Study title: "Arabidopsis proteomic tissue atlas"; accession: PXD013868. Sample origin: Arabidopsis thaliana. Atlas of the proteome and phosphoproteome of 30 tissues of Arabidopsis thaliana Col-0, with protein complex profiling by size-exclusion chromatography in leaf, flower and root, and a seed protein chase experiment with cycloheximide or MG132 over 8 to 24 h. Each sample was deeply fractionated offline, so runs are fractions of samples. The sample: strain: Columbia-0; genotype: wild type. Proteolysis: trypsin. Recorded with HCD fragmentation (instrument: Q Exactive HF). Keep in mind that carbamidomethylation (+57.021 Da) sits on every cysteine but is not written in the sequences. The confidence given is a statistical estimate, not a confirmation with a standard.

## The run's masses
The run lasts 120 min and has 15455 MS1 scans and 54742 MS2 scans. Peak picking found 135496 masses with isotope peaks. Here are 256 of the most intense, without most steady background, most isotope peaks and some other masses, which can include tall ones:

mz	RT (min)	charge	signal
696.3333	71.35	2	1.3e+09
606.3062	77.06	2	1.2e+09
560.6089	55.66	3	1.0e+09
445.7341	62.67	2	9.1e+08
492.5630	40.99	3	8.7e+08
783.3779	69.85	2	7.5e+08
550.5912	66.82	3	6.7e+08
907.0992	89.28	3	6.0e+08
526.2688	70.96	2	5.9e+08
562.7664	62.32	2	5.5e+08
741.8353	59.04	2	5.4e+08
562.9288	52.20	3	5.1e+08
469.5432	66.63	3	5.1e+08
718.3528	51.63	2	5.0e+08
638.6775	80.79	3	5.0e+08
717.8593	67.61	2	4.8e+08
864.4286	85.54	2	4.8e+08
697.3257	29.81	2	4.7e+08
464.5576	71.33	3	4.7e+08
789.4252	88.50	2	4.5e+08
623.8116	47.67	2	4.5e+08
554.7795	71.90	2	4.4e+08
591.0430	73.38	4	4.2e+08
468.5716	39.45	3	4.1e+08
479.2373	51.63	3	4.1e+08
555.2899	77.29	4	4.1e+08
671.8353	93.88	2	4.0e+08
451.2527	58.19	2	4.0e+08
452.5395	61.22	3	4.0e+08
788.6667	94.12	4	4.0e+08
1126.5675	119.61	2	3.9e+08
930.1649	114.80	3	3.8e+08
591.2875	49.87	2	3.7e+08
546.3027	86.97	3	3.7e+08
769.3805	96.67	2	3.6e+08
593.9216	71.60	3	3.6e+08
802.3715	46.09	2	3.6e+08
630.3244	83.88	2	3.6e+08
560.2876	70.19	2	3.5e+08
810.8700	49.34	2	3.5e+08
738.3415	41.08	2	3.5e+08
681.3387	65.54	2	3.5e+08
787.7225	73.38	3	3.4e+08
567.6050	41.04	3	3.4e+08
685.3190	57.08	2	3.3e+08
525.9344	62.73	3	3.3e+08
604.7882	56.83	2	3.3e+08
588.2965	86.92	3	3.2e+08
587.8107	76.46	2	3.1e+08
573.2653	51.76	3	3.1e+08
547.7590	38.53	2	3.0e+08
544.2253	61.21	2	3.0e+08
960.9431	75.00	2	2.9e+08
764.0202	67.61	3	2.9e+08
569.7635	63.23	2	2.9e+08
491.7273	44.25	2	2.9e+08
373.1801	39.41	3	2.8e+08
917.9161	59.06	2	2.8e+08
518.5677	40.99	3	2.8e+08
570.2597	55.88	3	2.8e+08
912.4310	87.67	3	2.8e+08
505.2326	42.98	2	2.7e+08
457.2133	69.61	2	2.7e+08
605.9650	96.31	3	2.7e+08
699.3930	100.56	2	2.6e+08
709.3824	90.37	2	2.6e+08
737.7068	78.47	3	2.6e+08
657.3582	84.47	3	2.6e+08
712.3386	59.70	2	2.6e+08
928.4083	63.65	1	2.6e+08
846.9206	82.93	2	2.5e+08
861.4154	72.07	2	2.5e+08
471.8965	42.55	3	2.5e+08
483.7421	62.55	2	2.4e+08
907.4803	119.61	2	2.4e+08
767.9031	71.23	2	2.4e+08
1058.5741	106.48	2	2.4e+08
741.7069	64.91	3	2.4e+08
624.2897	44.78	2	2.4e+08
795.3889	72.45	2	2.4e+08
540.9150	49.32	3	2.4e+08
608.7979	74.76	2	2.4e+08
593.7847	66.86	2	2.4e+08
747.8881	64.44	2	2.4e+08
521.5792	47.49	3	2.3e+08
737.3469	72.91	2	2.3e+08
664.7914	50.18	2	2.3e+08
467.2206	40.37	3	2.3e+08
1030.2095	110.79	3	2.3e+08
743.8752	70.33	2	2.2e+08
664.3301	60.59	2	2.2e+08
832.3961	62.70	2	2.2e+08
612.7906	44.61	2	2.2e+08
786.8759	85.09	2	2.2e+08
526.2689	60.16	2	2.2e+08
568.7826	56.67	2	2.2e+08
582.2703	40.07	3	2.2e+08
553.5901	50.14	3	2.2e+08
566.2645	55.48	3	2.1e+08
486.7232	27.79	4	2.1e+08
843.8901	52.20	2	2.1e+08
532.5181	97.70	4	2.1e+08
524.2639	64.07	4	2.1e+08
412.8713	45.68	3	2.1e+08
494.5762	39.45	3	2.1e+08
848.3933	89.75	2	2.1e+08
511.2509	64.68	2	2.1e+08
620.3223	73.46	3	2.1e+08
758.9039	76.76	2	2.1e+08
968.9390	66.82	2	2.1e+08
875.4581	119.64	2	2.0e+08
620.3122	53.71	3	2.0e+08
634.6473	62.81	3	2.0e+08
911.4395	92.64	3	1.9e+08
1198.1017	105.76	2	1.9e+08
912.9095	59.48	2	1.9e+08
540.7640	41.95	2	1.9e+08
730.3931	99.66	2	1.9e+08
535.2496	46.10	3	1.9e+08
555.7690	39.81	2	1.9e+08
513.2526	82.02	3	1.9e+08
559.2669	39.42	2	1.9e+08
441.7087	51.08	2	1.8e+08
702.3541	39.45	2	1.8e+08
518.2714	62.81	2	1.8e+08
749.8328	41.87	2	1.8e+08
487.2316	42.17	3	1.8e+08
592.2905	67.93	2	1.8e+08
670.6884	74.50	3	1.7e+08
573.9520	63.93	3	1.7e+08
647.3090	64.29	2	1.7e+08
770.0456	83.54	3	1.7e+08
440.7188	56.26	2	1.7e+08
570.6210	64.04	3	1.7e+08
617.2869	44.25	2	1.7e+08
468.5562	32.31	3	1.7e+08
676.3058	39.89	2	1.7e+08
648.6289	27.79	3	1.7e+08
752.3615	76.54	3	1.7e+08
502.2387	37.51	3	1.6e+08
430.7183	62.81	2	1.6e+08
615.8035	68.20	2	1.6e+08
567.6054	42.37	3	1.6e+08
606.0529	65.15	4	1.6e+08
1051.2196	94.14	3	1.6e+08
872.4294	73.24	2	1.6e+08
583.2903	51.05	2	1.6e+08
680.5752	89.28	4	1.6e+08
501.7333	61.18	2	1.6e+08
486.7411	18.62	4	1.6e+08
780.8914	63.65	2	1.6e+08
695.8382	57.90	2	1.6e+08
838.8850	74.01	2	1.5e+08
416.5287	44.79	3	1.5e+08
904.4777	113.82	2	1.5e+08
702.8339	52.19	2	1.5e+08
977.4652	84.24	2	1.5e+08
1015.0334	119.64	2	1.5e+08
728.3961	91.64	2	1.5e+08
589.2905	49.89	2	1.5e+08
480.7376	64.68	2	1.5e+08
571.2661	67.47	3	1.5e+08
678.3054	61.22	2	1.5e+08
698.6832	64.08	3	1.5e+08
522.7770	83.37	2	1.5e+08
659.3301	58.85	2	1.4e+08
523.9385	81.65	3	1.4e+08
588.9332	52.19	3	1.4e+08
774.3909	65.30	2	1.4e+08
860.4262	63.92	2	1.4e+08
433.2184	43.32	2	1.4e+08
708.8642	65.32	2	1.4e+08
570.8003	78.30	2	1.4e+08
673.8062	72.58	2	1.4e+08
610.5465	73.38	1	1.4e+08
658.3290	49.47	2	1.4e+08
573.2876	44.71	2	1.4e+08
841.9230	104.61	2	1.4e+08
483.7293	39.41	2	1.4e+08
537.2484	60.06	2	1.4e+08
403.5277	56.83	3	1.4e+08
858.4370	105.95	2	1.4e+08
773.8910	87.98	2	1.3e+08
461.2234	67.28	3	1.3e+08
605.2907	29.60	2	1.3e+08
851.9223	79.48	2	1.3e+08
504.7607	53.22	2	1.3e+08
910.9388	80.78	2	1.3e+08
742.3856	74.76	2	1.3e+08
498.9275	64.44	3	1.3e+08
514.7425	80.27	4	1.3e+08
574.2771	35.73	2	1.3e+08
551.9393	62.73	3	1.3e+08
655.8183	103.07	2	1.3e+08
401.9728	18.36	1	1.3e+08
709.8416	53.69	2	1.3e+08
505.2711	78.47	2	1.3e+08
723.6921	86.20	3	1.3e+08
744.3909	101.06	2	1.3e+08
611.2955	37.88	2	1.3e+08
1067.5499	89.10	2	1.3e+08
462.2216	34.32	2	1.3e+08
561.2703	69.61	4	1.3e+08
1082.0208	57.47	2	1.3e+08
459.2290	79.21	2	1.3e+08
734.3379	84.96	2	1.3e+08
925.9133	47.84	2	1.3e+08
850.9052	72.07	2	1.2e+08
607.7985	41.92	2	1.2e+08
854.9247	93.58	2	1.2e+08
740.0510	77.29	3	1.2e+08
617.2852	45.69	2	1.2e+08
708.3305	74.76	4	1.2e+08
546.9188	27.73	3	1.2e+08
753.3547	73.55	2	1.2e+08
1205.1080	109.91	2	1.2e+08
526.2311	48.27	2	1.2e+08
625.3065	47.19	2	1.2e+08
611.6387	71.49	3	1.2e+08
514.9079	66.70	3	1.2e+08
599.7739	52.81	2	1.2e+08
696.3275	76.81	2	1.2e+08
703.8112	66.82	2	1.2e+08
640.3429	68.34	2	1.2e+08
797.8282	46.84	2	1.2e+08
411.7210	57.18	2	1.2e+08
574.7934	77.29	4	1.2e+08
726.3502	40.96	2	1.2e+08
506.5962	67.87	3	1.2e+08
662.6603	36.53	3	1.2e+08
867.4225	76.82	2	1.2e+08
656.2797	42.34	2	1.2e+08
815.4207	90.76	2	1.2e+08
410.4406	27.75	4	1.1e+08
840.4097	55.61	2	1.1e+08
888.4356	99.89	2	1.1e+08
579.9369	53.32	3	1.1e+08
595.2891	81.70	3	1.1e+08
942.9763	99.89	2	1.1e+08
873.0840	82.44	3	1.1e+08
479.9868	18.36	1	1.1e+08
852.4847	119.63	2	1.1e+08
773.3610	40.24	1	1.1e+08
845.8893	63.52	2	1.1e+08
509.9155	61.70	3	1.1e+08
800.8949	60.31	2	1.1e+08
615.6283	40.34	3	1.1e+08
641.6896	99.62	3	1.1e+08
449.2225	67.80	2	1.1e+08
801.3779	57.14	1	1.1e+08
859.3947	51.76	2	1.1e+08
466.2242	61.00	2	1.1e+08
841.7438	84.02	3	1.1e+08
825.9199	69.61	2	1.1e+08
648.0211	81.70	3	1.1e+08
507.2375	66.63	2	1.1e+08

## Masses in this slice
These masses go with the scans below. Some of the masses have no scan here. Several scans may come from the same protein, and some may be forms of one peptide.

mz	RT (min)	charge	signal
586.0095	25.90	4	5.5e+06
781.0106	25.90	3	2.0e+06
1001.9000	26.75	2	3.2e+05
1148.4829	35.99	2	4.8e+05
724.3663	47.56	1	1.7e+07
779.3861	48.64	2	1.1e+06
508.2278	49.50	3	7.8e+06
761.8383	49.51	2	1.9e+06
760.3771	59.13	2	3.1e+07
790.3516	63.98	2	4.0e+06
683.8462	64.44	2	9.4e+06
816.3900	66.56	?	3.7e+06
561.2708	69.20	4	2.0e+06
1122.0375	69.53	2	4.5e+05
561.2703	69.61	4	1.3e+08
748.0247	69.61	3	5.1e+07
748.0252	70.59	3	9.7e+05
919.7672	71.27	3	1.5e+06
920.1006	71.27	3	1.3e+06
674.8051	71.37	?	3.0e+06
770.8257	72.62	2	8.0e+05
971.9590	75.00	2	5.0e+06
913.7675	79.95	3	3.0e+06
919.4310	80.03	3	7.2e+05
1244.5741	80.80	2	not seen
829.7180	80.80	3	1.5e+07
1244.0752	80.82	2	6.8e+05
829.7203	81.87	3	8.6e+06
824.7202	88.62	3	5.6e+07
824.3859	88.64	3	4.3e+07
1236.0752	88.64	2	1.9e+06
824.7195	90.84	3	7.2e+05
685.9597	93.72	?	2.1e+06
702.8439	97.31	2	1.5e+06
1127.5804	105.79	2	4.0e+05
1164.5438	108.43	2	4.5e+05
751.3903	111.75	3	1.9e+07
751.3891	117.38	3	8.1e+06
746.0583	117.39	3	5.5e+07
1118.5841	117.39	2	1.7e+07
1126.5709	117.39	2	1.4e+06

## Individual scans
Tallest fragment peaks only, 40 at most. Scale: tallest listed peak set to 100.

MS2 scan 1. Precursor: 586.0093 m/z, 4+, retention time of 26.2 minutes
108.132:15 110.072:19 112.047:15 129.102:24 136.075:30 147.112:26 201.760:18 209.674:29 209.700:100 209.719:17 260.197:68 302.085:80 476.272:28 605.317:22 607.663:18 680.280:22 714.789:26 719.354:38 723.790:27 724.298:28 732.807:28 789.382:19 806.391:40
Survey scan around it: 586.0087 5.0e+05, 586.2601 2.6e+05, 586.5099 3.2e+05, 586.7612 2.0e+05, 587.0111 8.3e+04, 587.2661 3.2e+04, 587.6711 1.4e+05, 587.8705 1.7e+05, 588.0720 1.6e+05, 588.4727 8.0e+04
Match: YNEHRDTAESSSSASNETDLK - 0.90
Source protein: Oxysterol-binding protein-related protein 3C (ORP3C, Q93Y40)
Matched peaks: y1 147.112 | y2 260.197 | y4 476.272 | y5 605.317 | y6 719.354 | y7 806.391 | b13²⁺ 732.807 | y1-H2O 129.102 | b12-H2O²⁺ 680.280 | b13-H2O²⁺ 723.790 | b13-NH3²⁺ 724.298 | imm. H 110.072 | imm. Y 136.075

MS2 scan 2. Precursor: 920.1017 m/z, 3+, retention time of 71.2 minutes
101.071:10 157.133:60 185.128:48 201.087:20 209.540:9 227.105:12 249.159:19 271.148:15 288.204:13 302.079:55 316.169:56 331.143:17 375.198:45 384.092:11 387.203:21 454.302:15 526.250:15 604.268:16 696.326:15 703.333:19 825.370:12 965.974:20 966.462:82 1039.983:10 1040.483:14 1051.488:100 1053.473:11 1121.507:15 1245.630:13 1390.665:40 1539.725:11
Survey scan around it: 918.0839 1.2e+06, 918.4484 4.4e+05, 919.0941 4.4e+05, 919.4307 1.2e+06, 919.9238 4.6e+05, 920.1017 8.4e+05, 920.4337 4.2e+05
Match: AIMAQYM(+15.99)PLDSQ(+0.98)PEIPNHVNDERA with an M+2 precursor - 0.50; or AIMAQYM(+15.99)PLDSQPEIPNHVNDERA with an M+3 precursor - 0.40
Either deamidation, or the instrument picked a heavier isotope.
Source protein: Vacuolar-sorting receptor 3 (VSR3, O80977)
Matched peaks, assuming the first: y3 375.198 | y5 604.268 | y6 703.333 | y9 1051.488 | y9²⁺ 526.250 | y12 1390.665 | y17²⁺ 966.462 | y18²⁺ 1039.983 | y19²⁺ 1121.507 | b2 185.128 | b3 316.169 | b4 387.203 | b7 825.370 | a2 157.133 | internal Q(+0.98)P 227.105 | internal MAQ 331.143 | imm. Q 101.071 | y18²⁺ iso1 1040.483

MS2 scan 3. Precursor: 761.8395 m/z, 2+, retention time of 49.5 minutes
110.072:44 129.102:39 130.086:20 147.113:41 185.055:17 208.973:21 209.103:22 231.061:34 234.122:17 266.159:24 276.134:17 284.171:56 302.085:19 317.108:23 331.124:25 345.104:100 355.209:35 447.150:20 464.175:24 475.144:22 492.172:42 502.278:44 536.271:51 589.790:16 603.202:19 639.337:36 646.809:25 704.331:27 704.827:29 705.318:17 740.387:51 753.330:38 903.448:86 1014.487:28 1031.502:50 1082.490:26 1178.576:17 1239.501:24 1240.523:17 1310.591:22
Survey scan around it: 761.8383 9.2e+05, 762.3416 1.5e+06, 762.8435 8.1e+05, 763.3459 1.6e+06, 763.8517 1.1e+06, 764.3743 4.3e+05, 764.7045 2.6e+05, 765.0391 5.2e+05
Match: N(+0.98)DNFQYTHFAHK - 0.99
Source protein: Oxysterol-binding protein-related protein 3C (ORP3C, Q93Y40)
Matched peaks: y1 147.113 | y2 284.171 | y3 355.209 | y4 502.278 | y5 639.337 | y6 740.387 | y7 903.448 | y8 1031.502 | y9 1178.576 | y9²⁺ 589.790 | y10²⁺ 646.809 | y11²⁺ 704.331 | b2 231.061 | b3 345.104 | b4 492.172 | b10 1239.501 | y1-H2O 129.102 | y1-NH3 130.086 | y2-H2O 266.159 | y8-NH3 1014.487 | b4-NH3 475.144 | b5-NH3 603.202 | a3 317.108 | a4 464.175 | parent-NH3²⁺ 753.330 | internal AH 209.103 | internal FQ 276.134 | imm. H 110.072 | y11²⁺ iso1 704.827

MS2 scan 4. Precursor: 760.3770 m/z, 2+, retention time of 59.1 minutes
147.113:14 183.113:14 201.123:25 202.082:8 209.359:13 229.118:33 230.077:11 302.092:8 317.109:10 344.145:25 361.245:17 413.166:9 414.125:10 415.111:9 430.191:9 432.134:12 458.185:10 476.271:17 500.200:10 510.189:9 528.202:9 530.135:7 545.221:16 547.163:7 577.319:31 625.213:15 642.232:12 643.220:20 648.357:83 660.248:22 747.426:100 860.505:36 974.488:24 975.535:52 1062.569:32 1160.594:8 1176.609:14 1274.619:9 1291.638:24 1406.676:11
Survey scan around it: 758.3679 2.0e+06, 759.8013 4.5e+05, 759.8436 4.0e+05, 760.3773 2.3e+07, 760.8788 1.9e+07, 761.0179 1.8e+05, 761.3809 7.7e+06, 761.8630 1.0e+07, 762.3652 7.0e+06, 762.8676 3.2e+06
Match: LDDNSDIVATDTIK - 0.99
Source protein: Uricase (At2g26230, O04420)
Matched peaks: y1 147.113 | y3 361.245 | y4 476.271 | y5 577.319 | y6 648.357 | y7 747.426 | y8 860.505 | y9 975.535 | y10 1062.569 | y11 1176.609 | y12 1291.638 | y13 1406.676 | b2 229.118 | b3 344.145 | b4 458.185 | b5 545.221 | b6 660.248 | y12-NH3 1274.619 | b6-H2O 642.232 | b6-NH3 643.220 | a2 201.123 | a4 430.191 | internal NS 202.082 | internal DN 230.077 | internal DNS 317.109 | internal DDNS 432.134

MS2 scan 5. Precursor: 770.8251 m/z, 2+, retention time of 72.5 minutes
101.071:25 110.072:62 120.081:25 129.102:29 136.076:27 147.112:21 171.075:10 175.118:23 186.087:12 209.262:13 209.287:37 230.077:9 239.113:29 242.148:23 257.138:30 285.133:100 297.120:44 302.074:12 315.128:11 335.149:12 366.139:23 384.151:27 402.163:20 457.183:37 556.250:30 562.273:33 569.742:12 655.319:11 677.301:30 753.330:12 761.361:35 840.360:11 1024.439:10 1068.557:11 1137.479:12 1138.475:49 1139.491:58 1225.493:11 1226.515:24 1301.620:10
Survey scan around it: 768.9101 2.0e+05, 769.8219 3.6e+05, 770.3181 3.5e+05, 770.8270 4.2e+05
Match: unassigned

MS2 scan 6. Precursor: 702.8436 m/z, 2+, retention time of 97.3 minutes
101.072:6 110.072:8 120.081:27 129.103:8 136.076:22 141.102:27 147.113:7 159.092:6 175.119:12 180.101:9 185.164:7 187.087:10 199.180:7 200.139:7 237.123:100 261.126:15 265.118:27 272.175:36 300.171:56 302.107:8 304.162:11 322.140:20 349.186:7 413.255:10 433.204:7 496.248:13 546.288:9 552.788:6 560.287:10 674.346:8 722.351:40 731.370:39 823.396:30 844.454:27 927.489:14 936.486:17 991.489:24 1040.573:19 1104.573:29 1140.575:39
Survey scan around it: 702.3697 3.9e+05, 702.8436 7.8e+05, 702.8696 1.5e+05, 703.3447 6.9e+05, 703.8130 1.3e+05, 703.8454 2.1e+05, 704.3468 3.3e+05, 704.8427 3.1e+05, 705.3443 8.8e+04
Match: TYGFLTPEFW(+15.99)K - 0.90
Source protein: Small ribosomal subunit protein uS5x (RPS2C, P49688) (or a close relative)
Matched peaks: y1 147.113 | y2 349.186 | y5 722.351 | y6 823.396 | y7 936.486 | y9 1140.575 | b2 265.118 | b3 322.140 | y1-H2O 129.103 | a2 237.123 | imm. F 120.081 | imm. Y 136.076 | imm. W 159.092

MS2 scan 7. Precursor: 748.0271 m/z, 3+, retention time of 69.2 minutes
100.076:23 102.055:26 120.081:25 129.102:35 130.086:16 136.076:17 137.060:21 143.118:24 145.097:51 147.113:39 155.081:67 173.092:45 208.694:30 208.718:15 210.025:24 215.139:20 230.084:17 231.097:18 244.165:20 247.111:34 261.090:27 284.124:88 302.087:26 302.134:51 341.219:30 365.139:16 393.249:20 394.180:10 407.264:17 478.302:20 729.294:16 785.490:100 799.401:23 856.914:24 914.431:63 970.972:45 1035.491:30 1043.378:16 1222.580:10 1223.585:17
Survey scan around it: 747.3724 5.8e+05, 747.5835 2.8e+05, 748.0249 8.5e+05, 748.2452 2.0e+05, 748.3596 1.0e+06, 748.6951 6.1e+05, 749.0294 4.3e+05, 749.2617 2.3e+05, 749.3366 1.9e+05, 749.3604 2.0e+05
Match: ATEIDDYCHSHQPPIAFIK - 0.99
Source protein: Ubiquitin-activating enzyme E1 2 (UBA2, P92974)
Matched peaks: y1 147.113 | y3 407.264 | y4 478.302 | y7 785.490 | y7²⁺ 393.249 | y13²⁺ 799.401 | y14²⁺ 856.914 | y15²⁺ 914.431 | y16²⁺ 970.972 | y17²⁺ 1035.491 | b2 173.092 | b3 302.134 | b12²⁺ 729.294 | y1-H2O 129.102 | y1-NH3 130.086 | b2-H2O 155.081 | b3-H2O 284.124 | a2 145.097 | internal TE 231.097 | imm. E 102.055 | imm. F 120.081 | imm. Y 136.076

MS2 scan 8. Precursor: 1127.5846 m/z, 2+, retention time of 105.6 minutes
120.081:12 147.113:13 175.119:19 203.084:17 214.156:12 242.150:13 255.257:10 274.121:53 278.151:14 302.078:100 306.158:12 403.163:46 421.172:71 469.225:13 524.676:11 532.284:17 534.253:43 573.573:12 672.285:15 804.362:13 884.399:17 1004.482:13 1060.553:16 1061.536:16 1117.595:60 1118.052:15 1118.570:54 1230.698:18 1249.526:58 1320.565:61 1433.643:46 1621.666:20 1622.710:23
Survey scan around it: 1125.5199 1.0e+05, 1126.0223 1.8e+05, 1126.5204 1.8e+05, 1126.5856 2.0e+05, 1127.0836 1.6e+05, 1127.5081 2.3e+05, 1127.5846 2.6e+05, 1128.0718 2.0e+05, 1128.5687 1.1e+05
Match: EYQIIDM(+15.99)LIGPTLKDEVMK with an M+2 precursor - 0.90
Source protein: Small ribosomal subunit protein uS5x (RPS2C, P49688)
Matched peaks: y1 147.113 | y2 278.151 | y9 1060.553 | y10 1117.595 | y11 1230.698 | b3 421.172 | b4 534.253 | b3-H2O 403.163 | b8-H2O 1004.482 | parent-NH3²⁺ 1118.052

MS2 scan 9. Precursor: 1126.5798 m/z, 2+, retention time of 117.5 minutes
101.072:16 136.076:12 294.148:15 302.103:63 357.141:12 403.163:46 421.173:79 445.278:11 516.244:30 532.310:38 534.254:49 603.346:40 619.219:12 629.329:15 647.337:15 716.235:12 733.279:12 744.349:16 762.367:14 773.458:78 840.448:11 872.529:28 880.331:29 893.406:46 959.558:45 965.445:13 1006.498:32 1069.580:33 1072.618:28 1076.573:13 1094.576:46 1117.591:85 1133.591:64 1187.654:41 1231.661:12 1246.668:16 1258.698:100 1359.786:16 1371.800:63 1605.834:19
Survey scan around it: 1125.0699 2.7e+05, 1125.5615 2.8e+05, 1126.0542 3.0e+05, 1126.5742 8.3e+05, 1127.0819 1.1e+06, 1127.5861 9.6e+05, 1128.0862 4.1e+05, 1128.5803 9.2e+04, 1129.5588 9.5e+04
Match: EYQIIDMLIGPTLKDEVM(+15.99)K - 0.99
Source protein: Small ribosomal subunit protein uS5x (RPS2C, P49688)
Matched peaks: y2 294.148 | y9 1076.573 | y10 1133.591 | y11 1246.668 | y14 1605.834 | b3 421.173 | b4 534.254 | b5 647.337 | b6 762.367 | b7 893.406 | b8 1006.498 | b3-H2O 403.163 | b4-H2O 516.244 | b5-H2O 629.329 | b6-H2O 744.349 | parent-CH4SO²⁺ 1094.576 | parent-H2O²⁺ 1117.591 | imm. Q 101.072 | imm. Y 136.076
Further peaks fit a co-eluting peptide: SGETEDNFIADLSVGLASGQIK (2+, m/z 1126.06): y4 445.278 | y5 532.310 | y6 603.346 | b6 619.219 | b8 880.331 | y10 959.558 | y13 1258.698

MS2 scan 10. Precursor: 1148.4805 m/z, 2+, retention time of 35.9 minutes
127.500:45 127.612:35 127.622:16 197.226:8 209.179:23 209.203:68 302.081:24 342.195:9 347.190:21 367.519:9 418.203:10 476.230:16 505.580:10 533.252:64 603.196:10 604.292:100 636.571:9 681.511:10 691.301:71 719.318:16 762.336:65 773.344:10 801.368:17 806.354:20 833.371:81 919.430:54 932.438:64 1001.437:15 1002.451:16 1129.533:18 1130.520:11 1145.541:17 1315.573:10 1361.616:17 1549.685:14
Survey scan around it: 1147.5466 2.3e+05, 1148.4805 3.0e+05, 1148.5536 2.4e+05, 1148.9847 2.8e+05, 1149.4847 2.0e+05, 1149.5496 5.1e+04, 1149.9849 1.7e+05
Match: SNGDDNGSSTSEGGVVAAGTDNER - 0.90
Source protein: Uncharacterized protein AT4g32600 (F4D11.200, O65539)
Matched peaks: y3 418.203 | y6 691.301 | y7 762.336 | y8 833.371 | y9 932.438 | y12 1145.541 | y14 1361.616 | y16 1549.685 | b6 603.196

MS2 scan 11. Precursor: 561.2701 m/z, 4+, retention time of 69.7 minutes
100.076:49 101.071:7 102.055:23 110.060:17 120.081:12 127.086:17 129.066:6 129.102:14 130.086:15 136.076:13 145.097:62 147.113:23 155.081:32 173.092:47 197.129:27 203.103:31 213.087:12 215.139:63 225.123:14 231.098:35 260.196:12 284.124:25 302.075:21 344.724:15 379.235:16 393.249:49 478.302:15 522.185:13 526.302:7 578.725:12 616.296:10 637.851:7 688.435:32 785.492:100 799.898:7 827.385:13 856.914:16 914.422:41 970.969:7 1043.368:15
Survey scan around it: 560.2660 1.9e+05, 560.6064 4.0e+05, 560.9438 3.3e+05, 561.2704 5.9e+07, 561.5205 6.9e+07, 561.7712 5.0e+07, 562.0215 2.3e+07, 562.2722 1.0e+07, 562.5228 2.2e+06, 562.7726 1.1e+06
The same neutral mass as scan 7, at another charge and at about the same time. The peaks in common include scan 7's b2, y1, y4, y7, y7²⁺, y14²⁺, y15²⁺ and y16²⁺.
Match: ATEIDDYCHSHQPPIAFIK - 0.99
Source protein: Ubiquitin-activating enzyme E1 2 (UBA2, P92974)
Matched peaks: y1 147.113 | y2 260.196 | y4 478.302 | y6 688.435 | y6²⁺ 344.724 | y7 785.492 | y7²⁺ 393.249 | y11²⁺ 637.851 | y14²⁺ 856.914 | y15²⁺ 914.422 | y16²⁺ 970.969 | b2 173.092 | y1-H2O 129.102 | y1-NH3 130.086 | b2-H2O 155.081 | b3-H2O 284.124 | a2 145.097 | internal TE-CO 203.103 | internal TE-H2O 213.087 | internal TE 231.098 | internal PPIA 379.235 | internal CHSH 522.185 | internal PPIAF 526.302 | imm. Q 101.071 | imm. E 102.055 | imm. F 120.081 | imm. Y 136.076

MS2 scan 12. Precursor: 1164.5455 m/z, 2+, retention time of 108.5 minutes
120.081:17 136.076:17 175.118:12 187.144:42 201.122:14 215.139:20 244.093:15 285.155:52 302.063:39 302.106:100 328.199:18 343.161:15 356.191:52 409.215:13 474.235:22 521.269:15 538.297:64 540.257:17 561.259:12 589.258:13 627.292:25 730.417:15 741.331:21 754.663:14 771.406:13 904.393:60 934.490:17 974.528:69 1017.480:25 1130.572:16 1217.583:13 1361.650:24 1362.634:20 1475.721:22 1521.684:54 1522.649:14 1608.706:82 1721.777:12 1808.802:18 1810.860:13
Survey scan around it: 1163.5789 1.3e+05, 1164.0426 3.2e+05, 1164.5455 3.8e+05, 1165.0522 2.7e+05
Match: GLNAYSISCGSSLLYNSMFSR with an M+1 precursor - 0.99
Source protein: Ubiquitin-activating enzyme E1 2 (UBA2, P92974)
Matched peaks: y1 175.118 | y3 409.215 | y4 540.257 | y5 627.292 | y6 741.331 | y7 904.393 | y8 1017.480 | y9 1130.572 | y10 1217.583 | y12 1361.650 | y13 1521.684 | y14 1608.706 | y15 1721.777 | y16 1808.802 | b3 285.155 | b4 356.191 | b6-NH3 589.258 | a4 328.199 | internal SI 201.122 | imm. F 120.081 | imm. Y 136.076

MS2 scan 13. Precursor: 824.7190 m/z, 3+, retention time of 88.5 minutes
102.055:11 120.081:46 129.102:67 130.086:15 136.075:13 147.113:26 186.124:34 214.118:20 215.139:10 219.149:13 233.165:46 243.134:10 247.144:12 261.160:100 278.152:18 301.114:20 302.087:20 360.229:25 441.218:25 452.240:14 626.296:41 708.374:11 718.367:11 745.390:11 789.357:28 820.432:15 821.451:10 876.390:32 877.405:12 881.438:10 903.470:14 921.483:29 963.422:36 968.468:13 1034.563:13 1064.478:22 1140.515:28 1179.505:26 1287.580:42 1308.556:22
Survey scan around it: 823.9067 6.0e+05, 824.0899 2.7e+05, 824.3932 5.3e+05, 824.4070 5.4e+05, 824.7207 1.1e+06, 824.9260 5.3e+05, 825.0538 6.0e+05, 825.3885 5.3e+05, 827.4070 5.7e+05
Match: NVKPFSFTLEEDTSSYGQYMK with an M+1 precursor - 0.99
Source protein: Ubiquitin-activating enzyme E1 2 (UBA2, P92974)
Matched peaks: y1 147.113 | y2 278.152 | y3 441.218 | y5 626.296 | y6 789.357 | y7 876.390 | y8 963.422 | y9 1064.478 | y10 1179.505 | y11 1308.556 | b2 214.118 | b7 820.432 | b8 921.483 | b9 1034.563 | y1-H2O 129.102 | y1-NH3 130.086 | b8-H2O 903.470 | b8-H2O²⁺ 452.240 | a2 186.124 | internal TL 215.139 | internal LE 243.134 | imm. E 102.055 | imm. F 120.081 | imm. Y 136.075

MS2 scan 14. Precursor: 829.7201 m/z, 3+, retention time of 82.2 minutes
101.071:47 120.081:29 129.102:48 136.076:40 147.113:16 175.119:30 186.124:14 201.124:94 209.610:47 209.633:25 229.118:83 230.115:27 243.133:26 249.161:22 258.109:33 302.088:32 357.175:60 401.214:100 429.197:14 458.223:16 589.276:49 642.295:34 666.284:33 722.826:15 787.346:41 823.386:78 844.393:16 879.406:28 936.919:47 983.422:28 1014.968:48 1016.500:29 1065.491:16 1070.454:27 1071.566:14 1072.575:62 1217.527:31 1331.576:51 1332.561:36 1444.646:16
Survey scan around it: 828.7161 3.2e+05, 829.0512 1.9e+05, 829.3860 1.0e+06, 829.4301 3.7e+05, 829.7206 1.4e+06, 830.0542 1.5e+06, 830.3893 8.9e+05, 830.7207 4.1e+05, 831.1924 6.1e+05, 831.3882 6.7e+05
Match: VEQTGVDALEINFSCPHGMPER with an M+1 precursor - 0.90
Source protein: Dihydropyrimidine dehydrogenase (NADP(+)), chloroplastic (PYD1, Q9LVI9)
Matched peaks: y1 175.119 | y3 401.214 | y5 589.276 | y7 823.386 | y8 983.422 | y9 1070.454 | y10 1217.527 | y11²⁺ 666.284 | y12 1444.646 | y12²⁺ 722.826 | y13²⁺ 787.346 | y15²⁺ 879.406 | y16²⁺ 936.919 | y18²⁺ 1014.968 | y19²⁺ 1065.491 | b2 229.118 | b3 357.175 | b4 458.223 | a2 201.124 | internal QT 230.115 | internal LE 243.133 | internal EQ 258.109 | internal DALE 429.197 | imm. Q 101.071 | imm. F 120.081

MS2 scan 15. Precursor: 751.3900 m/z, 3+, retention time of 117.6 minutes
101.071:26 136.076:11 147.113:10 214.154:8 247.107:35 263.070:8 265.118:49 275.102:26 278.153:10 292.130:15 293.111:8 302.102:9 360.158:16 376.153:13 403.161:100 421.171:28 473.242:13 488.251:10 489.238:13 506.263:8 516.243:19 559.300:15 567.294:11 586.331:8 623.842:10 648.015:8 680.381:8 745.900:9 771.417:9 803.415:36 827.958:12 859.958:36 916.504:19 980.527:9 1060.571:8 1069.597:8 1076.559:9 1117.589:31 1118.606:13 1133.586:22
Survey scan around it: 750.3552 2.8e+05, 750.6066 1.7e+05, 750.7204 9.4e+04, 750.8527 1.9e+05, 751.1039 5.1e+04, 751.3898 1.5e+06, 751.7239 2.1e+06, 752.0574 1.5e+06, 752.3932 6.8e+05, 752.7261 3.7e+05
Match: EYQIIDM(+15.99)LIGPTLKDEVMK - 0.95
Source protein: Small ribosomal subunit protein uS5x (RPS2C, P49688)
Matched peaks: y1 147.113 | y2 278.153 | y4 506.263 | y9 1060.571 | y10 1117.589 | y10²⁺ 559.300 | y13²⁺ 745.900 | y14²⁺ 803.415 | y15²⁺ 859.958 | y16²⁺ 916.504 | y17²⁺ 980.527 | b2 293.111 | b3 421.171 | y4-H2O 488.251 | y4-NH3 489.238 | y14-CH4SO²⁺ 771.417 | y15-CH4SO²⁺ 827.958 | b2-H2O 275.102 | b3-H2O 403.161 | b4-H2O 516.243 | a2 265.118 | internal DM(+15.99) 263.070 | internal YQ 292.130 | internal EVM 360.158 | internal IDM(+15.99) 376.153 | imm. Q 101.071 | imm. Y 136.076

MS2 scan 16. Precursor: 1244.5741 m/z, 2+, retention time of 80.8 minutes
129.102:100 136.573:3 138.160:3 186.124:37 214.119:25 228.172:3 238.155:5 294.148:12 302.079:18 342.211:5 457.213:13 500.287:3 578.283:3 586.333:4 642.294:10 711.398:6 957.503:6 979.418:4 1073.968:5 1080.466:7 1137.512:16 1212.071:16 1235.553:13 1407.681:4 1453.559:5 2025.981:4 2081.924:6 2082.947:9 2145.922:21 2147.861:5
Match: NVKPFSFTLEEDTSSYGQYM(+15.99)K with an M+1 precursor - 0.90
Source protein: Ubiquitin-activating enzyme E1 2 (UBA2, P92974)
Matched peaks: y2 294.148 | y3 457.213 | y5 642.294 | y8 979.418 | y9 1080.466 | y12 1453.559 | y18 2145.922 | y19²⁺ 1137.512 | b2 214.119 | b3 342.211 | b5 586.333 | b12 1407.681 | y1-H2O 129.102 | y18-CH4SO 2081.924 | a2 186.124 | parent-CH4SO²⁺ 1212.071 | parent-NH3²⁺ 1235.553 | internal VK 228.172

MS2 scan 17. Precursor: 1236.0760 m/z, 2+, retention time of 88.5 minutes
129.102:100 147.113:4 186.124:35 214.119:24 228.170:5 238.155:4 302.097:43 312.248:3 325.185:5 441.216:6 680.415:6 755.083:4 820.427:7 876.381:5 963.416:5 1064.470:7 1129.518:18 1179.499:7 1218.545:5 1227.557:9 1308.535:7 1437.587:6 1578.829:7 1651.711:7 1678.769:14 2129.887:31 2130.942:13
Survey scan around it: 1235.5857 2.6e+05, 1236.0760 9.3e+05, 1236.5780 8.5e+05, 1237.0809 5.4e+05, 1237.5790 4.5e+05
Match: NVKPFSFTLEEDTSSYGQYMK - 0.99
Source protein: Ubiquitin-activating enzyme E1 2 (UBA2, P92974)
Matched peaks: y1 147.113 | y3 441.216 | y7 876.381 | y8 963.416 | y9 1064.470 | y10 1179.499 | y11 1308.535 | y12 1437.587 | y14 1651.711 | y19²⁺ 1129.518 | b2 214.119 | b7 820.427 | y1-H2O 129.102 | b3-NH3 325.185 | a2 186.124 | parent-NH3²⁺ 1227.557

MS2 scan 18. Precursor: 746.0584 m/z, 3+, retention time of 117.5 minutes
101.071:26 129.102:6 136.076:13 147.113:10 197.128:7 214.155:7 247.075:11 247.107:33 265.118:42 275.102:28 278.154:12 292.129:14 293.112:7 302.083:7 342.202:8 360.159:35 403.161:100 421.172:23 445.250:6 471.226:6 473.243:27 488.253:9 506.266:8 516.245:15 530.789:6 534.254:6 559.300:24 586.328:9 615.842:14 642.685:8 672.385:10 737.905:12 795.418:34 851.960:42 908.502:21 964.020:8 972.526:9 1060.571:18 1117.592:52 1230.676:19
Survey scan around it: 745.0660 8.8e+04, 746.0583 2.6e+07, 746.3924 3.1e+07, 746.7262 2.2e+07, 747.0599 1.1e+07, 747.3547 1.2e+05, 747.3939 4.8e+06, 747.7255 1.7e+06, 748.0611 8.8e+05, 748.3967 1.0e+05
Against scan 9, this peptide measures about 15.99 Da lighter. The peaks in common include that scan's b3 and b4. Shifted by that mass: that scan's y2 to 278.154, y9 to 1060.571, y10 to 1117.592, y11 to 1230.676.
Match: EYQIIDMLIGPTLKDEVMK - 0.99
Source protein: Small ribosomal subunit protein uS5x (RPS2C, P49688)
Matched peaks: y1 147.113 | y2 278.154 | y4 506.266 | y9 1060.571 | y9²⁺ 530.789 | y10 1117.592 | y10²⁺ 559.300 | y11 1230.676 | y11²⁺ 615.842 | y12²⁺ 672.385 | y13²⁺ 737.905 | y14²⁺ 795.418 | y15²⁺ 851.960 | y16²⁺ 908.502 | y17²⁺ 972.526 | b2 293.112 | b3 421.172 | b4 534.254 | y1-H2O 129.102 | y4-H2O 488.253 | y17-NH3²⁺ 964.020 | b2-H2O 275.102 | b3-H2O 403.161 | b4-H2O 516.245 | a2 265.118 | internal DM 247.075 | internal YQ 292.129 | internal IID 342.202 | internal IDM 360.159 | internal IIDM 473.243 | imm. Q 101.071 | imm. Y 136.076

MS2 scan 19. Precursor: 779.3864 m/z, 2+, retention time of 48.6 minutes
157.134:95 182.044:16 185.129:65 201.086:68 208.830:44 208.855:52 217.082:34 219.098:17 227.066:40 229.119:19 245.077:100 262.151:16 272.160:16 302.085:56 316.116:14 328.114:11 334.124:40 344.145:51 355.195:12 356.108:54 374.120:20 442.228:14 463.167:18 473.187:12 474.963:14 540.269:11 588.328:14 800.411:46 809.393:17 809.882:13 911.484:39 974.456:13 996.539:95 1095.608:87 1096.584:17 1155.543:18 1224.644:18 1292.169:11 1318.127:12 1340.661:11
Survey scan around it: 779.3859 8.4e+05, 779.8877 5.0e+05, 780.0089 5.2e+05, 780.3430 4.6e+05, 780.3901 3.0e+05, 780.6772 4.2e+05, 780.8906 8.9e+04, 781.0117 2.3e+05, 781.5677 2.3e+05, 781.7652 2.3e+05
Match: ALSTSKPDPVVEDQ(+0.98)A - 0.98
Source protein: Small ribosomal subunit protein uS5x (RPS2C, P49688)
Matched peaks: y2 219.098 | y3 334.124 | y4 463.167 | b2 185.129 | b3 272.160 | b6 588.328 | b8 800.411 | b10 996.539 | b11 1095.608 | b12 1224.644 | y2-H2O 201.086 | y3-H2O 316.116 | b4-H2O 355.195 | b5-H2O 442.228 | a2 157.134 | internal ED-CO 217.082 | internal ED-H2O 227.066 | internal VE 229.119 | internal ED 245.077 | internal VED 344.145 | internal EDQ(+0.98)-H2O 356.108 | internal EDQ(+0.98) 374.120 | internal VEDQ(+0.98) 473.187 | internal PVVED 540.269

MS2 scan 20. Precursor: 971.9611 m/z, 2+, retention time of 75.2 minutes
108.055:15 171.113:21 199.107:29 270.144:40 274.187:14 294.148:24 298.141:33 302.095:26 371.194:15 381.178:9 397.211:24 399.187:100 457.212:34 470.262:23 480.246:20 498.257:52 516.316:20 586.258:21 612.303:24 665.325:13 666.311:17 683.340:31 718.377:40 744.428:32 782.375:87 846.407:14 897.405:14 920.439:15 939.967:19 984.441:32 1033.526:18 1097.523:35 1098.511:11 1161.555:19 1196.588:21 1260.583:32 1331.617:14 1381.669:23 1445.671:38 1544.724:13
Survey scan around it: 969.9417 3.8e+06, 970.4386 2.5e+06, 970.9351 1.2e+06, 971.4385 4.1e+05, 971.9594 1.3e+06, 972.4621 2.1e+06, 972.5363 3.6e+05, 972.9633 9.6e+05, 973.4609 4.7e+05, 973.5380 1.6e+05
Match: TPAEVNAYLSDPVEYM(+15.99)K - 0.99
Source protein: Ubiquitin-activating enzyme E1 2 (UBA2, P92974)
Matched peaks: y2 294.148 | y3 457.212 | y4 586.258 | y6 782.375 | y7 897.405 | y8 984.441 | y9 1097.523 | y10 1260.583 | y11 1331.617 | y11²⁺ 666.311 | y12 1445.671 | y13 1544.724 | b2 199.107 | b3 270.144 | b4 399.187 | b5 498.257 | b6 612.303 | b7 683.340 | b8 846.407 | b11 1161.555 | y6-CH4SO 718.377 | y8-CH4SO 920.439 | y9-CH4SO 1033.526 | y10-CH4SO 1196.588 | y12-CH4SO 1381.669 | b4-H2O 381.178 | b5-H2O 480.246 | b7-H2O 665.325 | a2 171.113 | a4 371.194 | a5 470.262 | parent-CH4SO²⁺ 939.967 | internal PAE 298.141 | internal PAEV 397.211

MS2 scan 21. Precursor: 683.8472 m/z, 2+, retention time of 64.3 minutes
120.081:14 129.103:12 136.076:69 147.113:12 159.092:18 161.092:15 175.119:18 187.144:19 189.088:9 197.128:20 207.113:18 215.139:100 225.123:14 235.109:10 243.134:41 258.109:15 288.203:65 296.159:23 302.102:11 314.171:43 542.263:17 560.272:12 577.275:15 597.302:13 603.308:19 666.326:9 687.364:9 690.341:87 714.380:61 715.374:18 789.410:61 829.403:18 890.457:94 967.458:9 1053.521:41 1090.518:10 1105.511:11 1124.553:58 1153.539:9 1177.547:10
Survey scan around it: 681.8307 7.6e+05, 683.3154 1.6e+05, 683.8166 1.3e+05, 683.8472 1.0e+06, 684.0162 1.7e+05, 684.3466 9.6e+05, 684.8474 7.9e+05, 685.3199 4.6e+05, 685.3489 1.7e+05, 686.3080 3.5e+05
Match: EIAYTVSAEDIR - 0.99
Source protein: hypothetical protein (AT9943_LOCUS12062, A0A7G2EQI7)
Matched peaks: y1 175.119 | y2 288.203 | y5 603.308 | y6 690.341 | y7 789.410 | y8 890.457 | y9 1053.521 | y10 1124.553 | b2 243.134 | b3 314.171 | b2-H2O 225.123 | b3-H2O 296.159 | b5-H2O 560.272 | a2 215.139 | internal AY-CO 207.113 | internal AY 235.109 | imm. Y 136.076

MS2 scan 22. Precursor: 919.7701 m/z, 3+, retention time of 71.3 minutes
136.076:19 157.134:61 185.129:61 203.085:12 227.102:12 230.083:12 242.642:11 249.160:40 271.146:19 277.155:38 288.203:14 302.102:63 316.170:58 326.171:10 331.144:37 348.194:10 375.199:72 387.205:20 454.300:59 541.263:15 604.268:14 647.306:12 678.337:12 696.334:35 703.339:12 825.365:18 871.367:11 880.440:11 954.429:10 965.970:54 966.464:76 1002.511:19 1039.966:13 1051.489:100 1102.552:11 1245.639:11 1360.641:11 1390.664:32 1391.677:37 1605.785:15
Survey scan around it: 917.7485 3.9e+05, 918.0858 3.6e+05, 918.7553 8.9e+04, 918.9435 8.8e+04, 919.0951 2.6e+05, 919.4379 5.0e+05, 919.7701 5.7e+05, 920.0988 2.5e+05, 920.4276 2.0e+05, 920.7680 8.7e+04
Match: AIMAQYM(+15.99)PLDSQPEIPNHVNDERA with an M+2 precursor - 0.98
Source protein: Vacuolar-sorting receptor 3 (VSR3, O80977)
Matched peaks: y3 375.199 | y5 604.268 | y6 703.339 | y8 954.429 | y9 1051.489 | y11²⁺ 647.306 | y12 1390.664 | y14 1605.785 | y17²⁺ 965.970 | b2 185.129 | b3 316.170 | b4 387.205 | b6 678.337 | b7 825.365 | a2 157.134 | internal MA 203.085 | internal PE 227.102 | internal PLD 326.171 | internal MAQ 331.144 | internal PLDSQ 541.263 | imm. Y 136.076 | y17²⁺ iso1 966.464 | y12 iso1 1391.677

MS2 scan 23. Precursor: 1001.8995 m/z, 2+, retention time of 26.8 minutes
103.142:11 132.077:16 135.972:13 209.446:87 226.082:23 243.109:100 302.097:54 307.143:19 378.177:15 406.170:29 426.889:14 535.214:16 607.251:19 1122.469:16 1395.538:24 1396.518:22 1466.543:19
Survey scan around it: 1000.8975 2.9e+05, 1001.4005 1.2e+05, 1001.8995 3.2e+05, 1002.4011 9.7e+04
Match: NQYEASGESNNAENDACK with an M+2 precursor - 0.90
Source protein: Metallothionein-like protein 2A (MT2A, P25860)
Matched peaks: y2 307.143 | y3 378.177 | y5 607.251 | y13 1395.538 | b2 243.109 | b3 406.170 | b4 535.214 | b2-NH3 226.082

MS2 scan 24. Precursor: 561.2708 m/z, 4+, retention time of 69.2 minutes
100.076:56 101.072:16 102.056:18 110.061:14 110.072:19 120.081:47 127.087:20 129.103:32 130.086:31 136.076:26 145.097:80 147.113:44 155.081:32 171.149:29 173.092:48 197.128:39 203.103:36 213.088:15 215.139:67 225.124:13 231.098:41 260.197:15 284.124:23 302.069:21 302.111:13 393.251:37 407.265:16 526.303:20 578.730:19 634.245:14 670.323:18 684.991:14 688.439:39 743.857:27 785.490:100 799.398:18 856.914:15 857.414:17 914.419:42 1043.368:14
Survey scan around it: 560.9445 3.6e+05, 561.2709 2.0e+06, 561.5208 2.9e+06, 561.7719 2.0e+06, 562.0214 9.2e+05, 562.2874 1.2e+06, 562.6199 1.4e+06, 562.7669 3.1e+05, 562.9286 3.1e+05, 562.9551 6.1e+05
Same precursor as scan 11. The peaks in common include that scan's b2, y1, y2, y6, y7, y7²⁺, y14²⁺ and y15²⁺.
Match: ATEIDDYCHSHQPPIAFIK - 0.99
Source protein: Ubiquitin-activating enzyme E1 2 (UBA2, P92974)
Matched peaks: y1 147.113 | y2 260.197 | y3 407.265 | y6 688.439 | y7 785.490 | y7²⁺ 393.251 | y13²⁺ 799.398 | y14²⁺ 856.914 | y15²⁺ 914.419 | b2 173.092 | y1-H2O 129.103 | y1-NH3 130.086 | b2-H2O 155.081 | b3-H2O 284.124 | a2 145.097 | internal TE-CO 203.103 | internal TE-H2O 213.088 | internal TE 231.098 | internal PPIAF 526.303 | imm. Q 101.072 | imm. E 102.056 | imm. H 110.072 | imm. F 120.081 | imm. Y 136.076 | y14²⁺ iso1 857.414

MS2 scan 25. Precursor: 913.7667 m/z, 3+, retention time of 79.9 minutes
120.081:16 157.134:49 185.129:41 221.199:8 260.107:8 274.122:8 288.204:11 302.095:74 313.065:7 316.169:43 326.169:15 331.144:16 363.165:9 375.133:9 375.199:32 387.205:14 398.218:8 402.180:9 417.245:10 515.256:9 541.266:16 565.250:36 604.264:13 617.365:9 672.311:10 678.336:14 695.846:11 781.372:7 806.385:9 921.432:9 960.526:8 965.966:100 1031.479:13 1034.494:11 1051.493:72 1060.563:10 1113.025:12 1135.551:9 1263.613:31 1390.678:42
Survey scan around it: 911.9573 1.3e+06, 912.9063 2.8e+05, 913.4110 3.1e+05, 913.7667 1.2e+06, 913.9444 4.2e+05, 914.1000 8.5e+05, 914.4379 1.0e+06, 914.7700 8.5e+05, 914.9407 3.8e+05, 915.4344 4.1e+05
Match: AIMAQYMPLDSQPEIPNHVNDERA - 0.90
Source protein: Vacuolar-sorting receptor 3 (VSR3, O80977)
Matched peaks: y3 375.199 | y5 604.264 | y9 1051.493 | y12 1390.678 | y12²⁺ 695.846 | y17²⁺ 965.966 | y18²⁺ 1031.479 | y19²⁺ 1113.025 | b2 185.129 | b3 316.169 | b4 387.205 | b5 515.256 | b6 678.336 | a2 157.134 | internal PLD 326.169 | internal MAQ 331.144 | internal AQY 363.165 | internal PLDSQ 541.266

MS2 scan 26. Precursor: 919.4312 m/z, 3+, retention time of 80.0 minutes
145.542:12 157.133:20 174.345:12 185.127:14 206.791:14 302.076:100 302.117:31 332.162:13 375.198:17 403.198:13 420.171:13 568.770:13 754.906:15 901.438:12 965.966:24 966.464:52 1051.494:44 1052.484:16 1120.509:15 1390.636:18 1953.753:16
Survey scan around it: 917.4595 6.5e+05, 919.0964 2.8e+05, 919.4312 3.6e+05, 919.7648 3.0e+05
Match: AIM(+15.99)AQYMPLDSQPEIPNHVNDERA with an M+1 precursor - 0.85
Source protein: Vacuolar-sorting receptor 3 (VSR3, O80977)
Matched peaks: y3 375.198 | y9 1051.494 | y17²⁺ 965.966 | b2 185.127 | b3 332.162 | b4 403.198 | a2 157.133 | y17²⁺ iso1 966.464

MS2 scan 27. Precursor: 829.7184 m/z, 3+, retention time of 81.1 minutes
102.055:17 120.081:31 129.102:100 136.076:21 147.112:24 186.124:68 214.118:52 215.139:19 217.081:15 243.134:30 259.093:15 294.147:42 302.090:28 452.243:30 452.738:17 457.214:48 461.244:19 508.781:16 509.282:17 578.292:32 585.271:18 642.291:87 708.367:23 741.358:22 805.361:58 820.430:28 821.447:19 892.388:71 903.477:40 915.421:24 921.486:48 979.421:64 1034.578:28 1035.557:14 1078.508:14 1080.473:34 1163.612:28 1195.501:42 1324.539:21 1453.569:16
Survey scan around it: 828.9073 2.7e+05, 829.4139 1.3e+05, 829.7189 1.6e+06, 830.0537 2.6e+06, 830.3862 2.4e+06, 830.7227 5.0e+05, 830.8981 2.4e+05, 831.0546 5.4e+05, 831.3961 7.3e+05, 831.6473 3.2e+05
Compared with scan 17, the neutral mass is about 16.00 Da heavier. Recurring here: scan 17's b2, b7 and y1. Moved by the same mass: that scan's y3 to 457.214, y7 to 892.388, y8 to 979.421, y9 to 1080.473, y10 to 1195.501.
Match: NVKPFSFTLEEDTSSYGQYM(+15.99)K - 0.99
Source protein: Ubiquitin-activating enzyme E1 2 (UBA2, P92974)
Matched peaks: y1 147.112 | y2 294.147 | y3 457.214 | y4 585.271 | y5 642.291 | y6 805.361 | y7 892.388 | y8 979.421 | y9 1080.473 | y10 1195.501 | y11 1324.539 | y12 1453.569 | b2 214.118 | b7 820.430 | b8 921.486 | b8²⁺ 461.244 | b9 1034.578 | b10 1163.612 | y1-H2O 129.102 | y5-CH4SO 578.292 | y6-CH4SO 741.358 | y8-CH4SO 915.421 | b8-H2O 903.477 | b8-H2O²⁺ 452.243 | b8-NH3²⁺ 452.738 | b9-H2O²⁺ 508.781 | b9-NH3²⁺ 509.282 | a2 186.124 | internal TL 215.139 | internal DT 217.081 | internal LE 243.134 | internal EE 259.093 | imm. E 102.055 | imm. F 120.081 | imm. Y 136.076

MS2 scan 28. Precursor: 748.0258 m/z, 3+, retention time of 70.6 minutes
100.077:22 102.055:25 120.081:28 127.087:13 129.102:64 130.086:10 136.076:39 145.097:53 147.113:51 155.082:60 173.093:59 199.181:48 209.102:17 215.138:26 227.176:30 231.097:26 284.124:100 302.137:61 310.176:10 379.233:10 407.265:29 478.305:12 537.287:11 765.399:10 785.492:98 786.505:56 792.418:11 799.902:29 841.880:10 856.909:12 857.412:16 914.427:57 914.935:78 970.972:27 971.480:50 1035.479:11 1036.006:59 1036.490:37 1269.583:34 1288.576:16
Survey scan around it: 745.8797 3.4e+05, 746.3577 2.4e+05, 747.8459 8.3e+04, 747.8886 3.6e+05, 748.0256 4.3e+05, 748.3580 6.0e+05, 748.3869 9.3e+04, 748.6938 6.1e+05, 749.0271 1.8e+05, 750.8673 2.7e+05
The same neutral mass as scan 24, in a different charge state. Recurring here: that scan's b2, y1, y3, y7, y14²⁺ and y15²⁺.
Match: ATEIDDYCHSHQPPIAFIK - 0.90
Source protein: Ubiquitin-activating enzyme E1 2 (UBA2, P92974)
Matched peaks: y1 147.113 | y3 407.265 | y4 478.305 | y7 785.492 | y14²⁺ 856.909 | y15²⁺ 914.427 | y16²⁺ 970.972 | y17²⁺ 1035.479 | b2 173.093 | b3 302.137 | y1-H2O 129.102 | y1-NH3 130.086 | b2-H2O 155.082 | b3-H2O 284.124 | a2 145.097 | internal TE 231.097 | internal PPIA 379.233 | imm. E 102.055 | imm. F 120.081 | imm. Y 136.076 | y14²⁺ iso1 857.412 | y15²⁺ iso1 914.935 | y16²⁺ iso1 971.480

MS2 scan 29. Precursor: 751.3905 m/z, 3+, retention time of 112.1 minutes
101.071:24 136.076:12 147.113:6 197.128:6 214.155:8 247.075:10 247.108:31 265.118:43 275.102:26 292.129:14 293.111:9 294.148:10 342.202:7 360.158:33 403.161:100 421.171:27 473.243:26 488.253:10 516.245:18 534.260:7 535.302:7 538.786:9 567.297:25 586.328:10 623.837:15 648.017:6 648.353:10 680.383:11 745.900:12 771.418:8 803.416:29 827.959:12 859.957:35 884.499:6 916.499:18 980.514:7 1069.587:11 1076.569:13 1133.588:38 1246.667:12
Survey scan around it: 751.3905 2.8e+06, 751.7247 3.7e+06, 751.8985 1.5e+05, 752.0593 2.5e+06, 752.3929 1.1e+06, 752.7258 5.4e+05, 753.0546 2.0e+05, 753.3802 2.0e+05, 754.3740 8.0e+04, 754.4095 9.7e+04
Same precursor as scan 15, but 6 min earlier. A modification may sit on another residue here, which would move the fragments between the two sites. Recurring here: scan 15's b2, b3, y1, y13²⁺, y14²⁺, y15²⁺ and y16²⁺.
Match: EYQIIDMLIGPTLKDEVM(+15.99)K - 0.99
Source protein: Small ribosomal subunit protein uS5x (RPS2C, P49688)
Matched peaks: y1 147.113 | y2 294.148 | y9 1076.569 | y9²⁺ 538.786 | y10 1133.588 | y10²⁺ 567.297 | y11 1246.667 | y11²⁺ 623.837 | y12²⁺ 680.383 | y13²⁺ 745.900 | y14²⁺ 803.416 | y15²⁺ 859.957 | y16²⁺ 916.499 | b2 293.111 | b3 421.171 | b4 534.260 | y10-CH4SO 1069.587 | y14-CH4SO²⁺ 771.418 | y15-CH4SO²⁺ 827.959 | y16-CH4SO²⁺ 884.499 | b2-H2O 275.102 | b3-H2O 403.161 | b4-H2O 516.245 | a2 265.118 | internal DM 247.075 | internal YQ 292.129 | internal IID 342.202 | internal IDM 360.158 | internal IIDM 473.243 | imm. Q 101.071 | imm. Y 136.076

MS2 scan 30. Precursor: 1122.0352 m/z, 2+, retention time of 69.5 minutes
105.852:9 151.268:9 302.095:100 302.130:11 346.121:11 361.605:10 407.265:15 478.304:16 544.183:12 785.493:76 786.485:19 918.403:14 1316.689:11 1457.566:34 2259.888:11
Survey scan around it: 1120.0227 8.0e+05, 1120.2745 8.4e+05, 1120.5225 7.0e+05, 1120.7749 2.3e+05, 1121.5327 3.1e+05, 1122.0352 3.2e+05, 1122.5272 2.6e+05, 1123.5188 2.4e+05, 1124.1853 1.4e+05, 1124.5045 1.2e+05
Match: ATEIDDYCHSHQPPIAFIK with an M+1 precursor - 0.60
Source protein: Ubiquitin-activating enzyme E1 2 (UBA2, P92974), if the peptide is right
Matched peaks: y3 407.265 | y4 478.304 | y7 785.493 | b3 302.130 | b12 1457.566 | b16²⁺ 918.403

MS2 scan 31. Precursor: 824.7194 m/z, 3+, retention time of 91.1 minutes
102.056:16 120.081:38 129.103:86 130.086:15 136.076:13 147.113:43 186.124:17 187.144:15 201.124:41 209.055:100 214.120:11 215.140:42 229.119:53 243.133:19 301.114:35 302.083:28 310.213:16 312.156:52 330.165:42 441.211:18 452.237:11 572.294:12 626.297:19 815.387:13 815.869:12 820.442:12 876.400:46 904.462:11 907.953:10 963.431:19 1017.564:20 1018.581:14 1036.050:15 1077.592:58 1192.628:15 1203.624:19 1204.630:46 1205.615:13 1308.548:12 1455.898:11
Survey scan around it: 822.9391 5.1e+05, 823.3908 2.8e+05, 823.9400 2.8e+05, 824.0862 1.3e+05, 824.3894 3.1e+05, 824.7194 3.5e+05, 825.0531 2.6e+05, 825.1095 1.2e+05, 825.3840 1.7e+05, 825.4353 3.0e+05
Match: NVKPFSFTLEEDTSSYGQYMK with an M+1 precursor - 0.90
Source protein: Ubiquitin-activating enzyme E1 2 (UBA2, P92974)
Matched peaks: y1 147.113 | y3 441.211 | y5 626.297 | y7 876.400 | y8 963.431 | y11 1308.548 | b2 214.120 | b7 820.442 | y1-H2O 129.103 | y1-NH3 130.086 | b8-NH3 904.462 | b8-H2O²⁺ 452.237 | b9-NH3 1017.564 | a2 186.124 | imm. E 102.056 | imm. F 120.081 | imm. Y 136.076

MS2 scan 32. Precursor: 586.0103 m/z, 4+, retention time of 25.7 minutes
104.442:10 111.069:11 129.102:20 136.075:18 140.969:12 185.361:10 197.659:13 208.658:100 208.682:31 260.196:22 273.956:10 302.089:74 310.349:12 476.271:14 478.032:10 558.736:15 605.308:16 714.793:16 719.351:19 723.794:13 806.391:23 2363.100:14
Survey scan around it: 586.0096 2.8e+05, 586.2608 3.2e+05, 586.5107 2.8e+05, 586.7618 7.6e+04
The same precursor as scan 1. Shared peaks include that scan's y2, y4, y5, y6 and y7.
Match: YNEHRDTAESSSSASNETDLK - 0.90
Source protein: Oxysterol-binding protein-related protein 3C (ORP3C, Q93Y40)
Matched peaks: y2 260.196 | y4 476.271 | y5 605.308 | y6 719.351 | y7 806.391 | b9²⁺ 558.736 | y1-H2O 129.102 | b13-H2O²⁺ 723.794 | imm. Y 136.075

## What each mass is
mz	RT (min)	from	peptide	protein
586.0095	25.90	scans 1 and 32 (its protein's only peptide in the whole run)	YNEHRDTAESSSSASNETDLK	ORP3C (rests on one peptide)
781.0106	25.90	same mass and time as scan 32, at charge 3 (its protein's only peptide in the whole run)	YNEHRDTAESSSSASNETDLK	ORP3C (rests on one peptide)
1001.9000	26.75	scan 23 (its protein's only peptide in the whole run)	NQYEASGESNNAENDACK with an M+2 precursor	MT2A (rests on one peptide)
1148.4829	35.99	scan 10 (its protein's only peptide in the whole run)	SNGDDNGSSTSEGGVVAAGTDNER	F4D11.200 (rests on one peptide)
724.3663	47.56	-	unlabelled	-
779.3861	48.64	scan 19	ALSTSKPDPVVEDQ(+0.98)A	RPS2C
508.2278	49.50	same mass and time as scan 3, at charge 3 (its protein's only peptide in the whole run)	N(+0.98)DNFQYTHFAHK	ORP3C (rests on one peptide)
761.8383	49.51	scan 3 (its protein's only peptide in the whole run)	N(+0.98)DNFQYTHFAHK	ORP3C (rests on one peptide)
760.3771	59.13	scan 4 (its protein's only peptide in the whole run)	LDDNSDIVATDTIK	At2g26230 (rests on one peptide)
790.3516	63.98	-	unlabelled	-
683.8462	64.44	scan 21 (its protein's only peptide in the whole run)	EIAYTVSAEDIR	hypothetical protein (A0A7G2EQI7) (rests on one peptide)
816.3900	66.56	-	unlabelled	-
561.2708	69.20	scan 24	ATEIDDYCHSHQPPIAFIK	UBA2
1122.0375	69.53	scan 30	ATEIDDYCHSHQPPIAFIK with an M+1 precursor (uncertain)	UBA2, if the peptide is right
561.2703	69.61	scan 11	ATEIDDYCHSHQPPIAFIK	UBA2
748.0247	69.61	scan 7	ATEIDDYCHSHQPPIAFIK	UBA2
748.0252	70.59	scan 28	ATEIDDYCHSHQPPIAFIK	UBA2
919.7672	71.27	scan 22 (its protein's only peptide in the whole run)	AIMAQYM(+15.99)PLDSQPEIPNHVNDERA with an M+2 precursor	VSR3 (rests on one peptide)
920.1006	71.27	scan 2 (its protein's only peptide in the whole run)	AIMAQYM(+15.99)PLDSQ(+0.98)PEIPNHVNDERA with an M+2 precursor (uncertain)	VSR3 (rests on one peptide)
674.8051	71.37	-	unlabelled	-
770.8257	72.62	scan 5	unlabelled	-
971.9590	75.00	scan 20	TPAEVNAYLSDPVEYM(+15.99)K	UBA2
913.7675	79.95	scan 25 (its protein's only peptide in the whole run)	AIMAQYMPLDSQPEIPNHVNDERA	VSR3 (rests on one peptide)
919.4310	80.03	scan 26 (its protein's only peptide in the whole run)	AIM(+15.99)AQYMPLDSQPEIPNHVNDERA with an M+1 precursor	VSR3 (rests on one peptide)
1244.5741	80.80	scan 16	NVKPFSFTLEEDTSSYGQYM(+15.99)K with an M+1 precursor	UBA2
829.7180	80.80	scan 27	NVKPFSFTLEEDTSSYGQYM(+15.99)K	UBA2
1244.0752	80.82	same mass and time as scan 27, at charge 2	NVKPFSFTLEEDTSSYGQYM(+15.99)K	UBA2
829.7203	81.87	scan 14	VEQTGVDALEINFSCPHGMPER with an M+1 precursor	PYD1
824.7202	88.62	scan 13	NVKPFSFTLEEDTSSYGQYMK with an M+1 precursor	UBA2
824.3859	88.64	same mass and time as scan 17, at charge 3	NVKPFSFTLEEDTSSYGQYMK	UBA2
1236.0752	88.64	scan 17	NVKPFSFTLEEDTSSYGQYMK	UBA2
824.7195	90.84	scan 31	NVKPFSFTLEEDTSSYGQYMK with an M+1 precursor	UBA2
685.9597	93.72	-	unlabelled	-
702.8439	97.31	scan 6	TYGFLTPEFW(+15.99)K	RPS2C (or a close relative)
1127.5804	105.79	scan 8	EYQIIDM(+15.99)LIGPTLKDEVMK with an M+2 precursor	RPS2C
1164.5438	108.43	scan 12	GLNAYSISCGSSLLYNSMFSR with an M+1 precursor	UBA2
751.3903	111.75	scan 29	EYQIIDMLIGPTLKDEVM(+15.99)K	RPS2C
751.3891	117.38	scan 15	EYQIIDM(+15.99)LIGPTLKDEVMK	RPS2C
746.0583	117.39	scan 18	EYQIIDMLIGPTLKDEVMK	RPS2C
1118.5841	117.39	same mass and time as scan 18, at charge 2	EYQIIDMLIGPTLKDEVMK	RPS2C
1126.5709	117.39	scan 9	EYQIIDMLIGPTLKDEVM(+15.99)K	RPS2C

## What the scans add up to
- Scans 1, 3 and 32: 2 peptides of Oxysterol-binding protein-related protein 3C (ORP3C, Q93Y40). These scans cover residues 325-336 and 422-442 of its 457 residues.
- Scans 6, 8, 9, 15, 18, 19 and 29: 3 peptides of Small ribosomal subunit protein uS5x (RPS2C, P49688). These scans cover residues 84-102, 241-251 and 271-285 of its 285 residues. 1 of the peptides could also come from a close relative.
- Scans 7, 11, 12, 13, 16, 17, 20, 24, 27, 28 and 31: 4 peptides of Ubiquitin-activating enzyme E1 2 (UBA2, P92974). These scans cover residues 192-210, 291-311, 680-696 and 1005-1025 of its 1077 residues. Scan 30 may belong here too.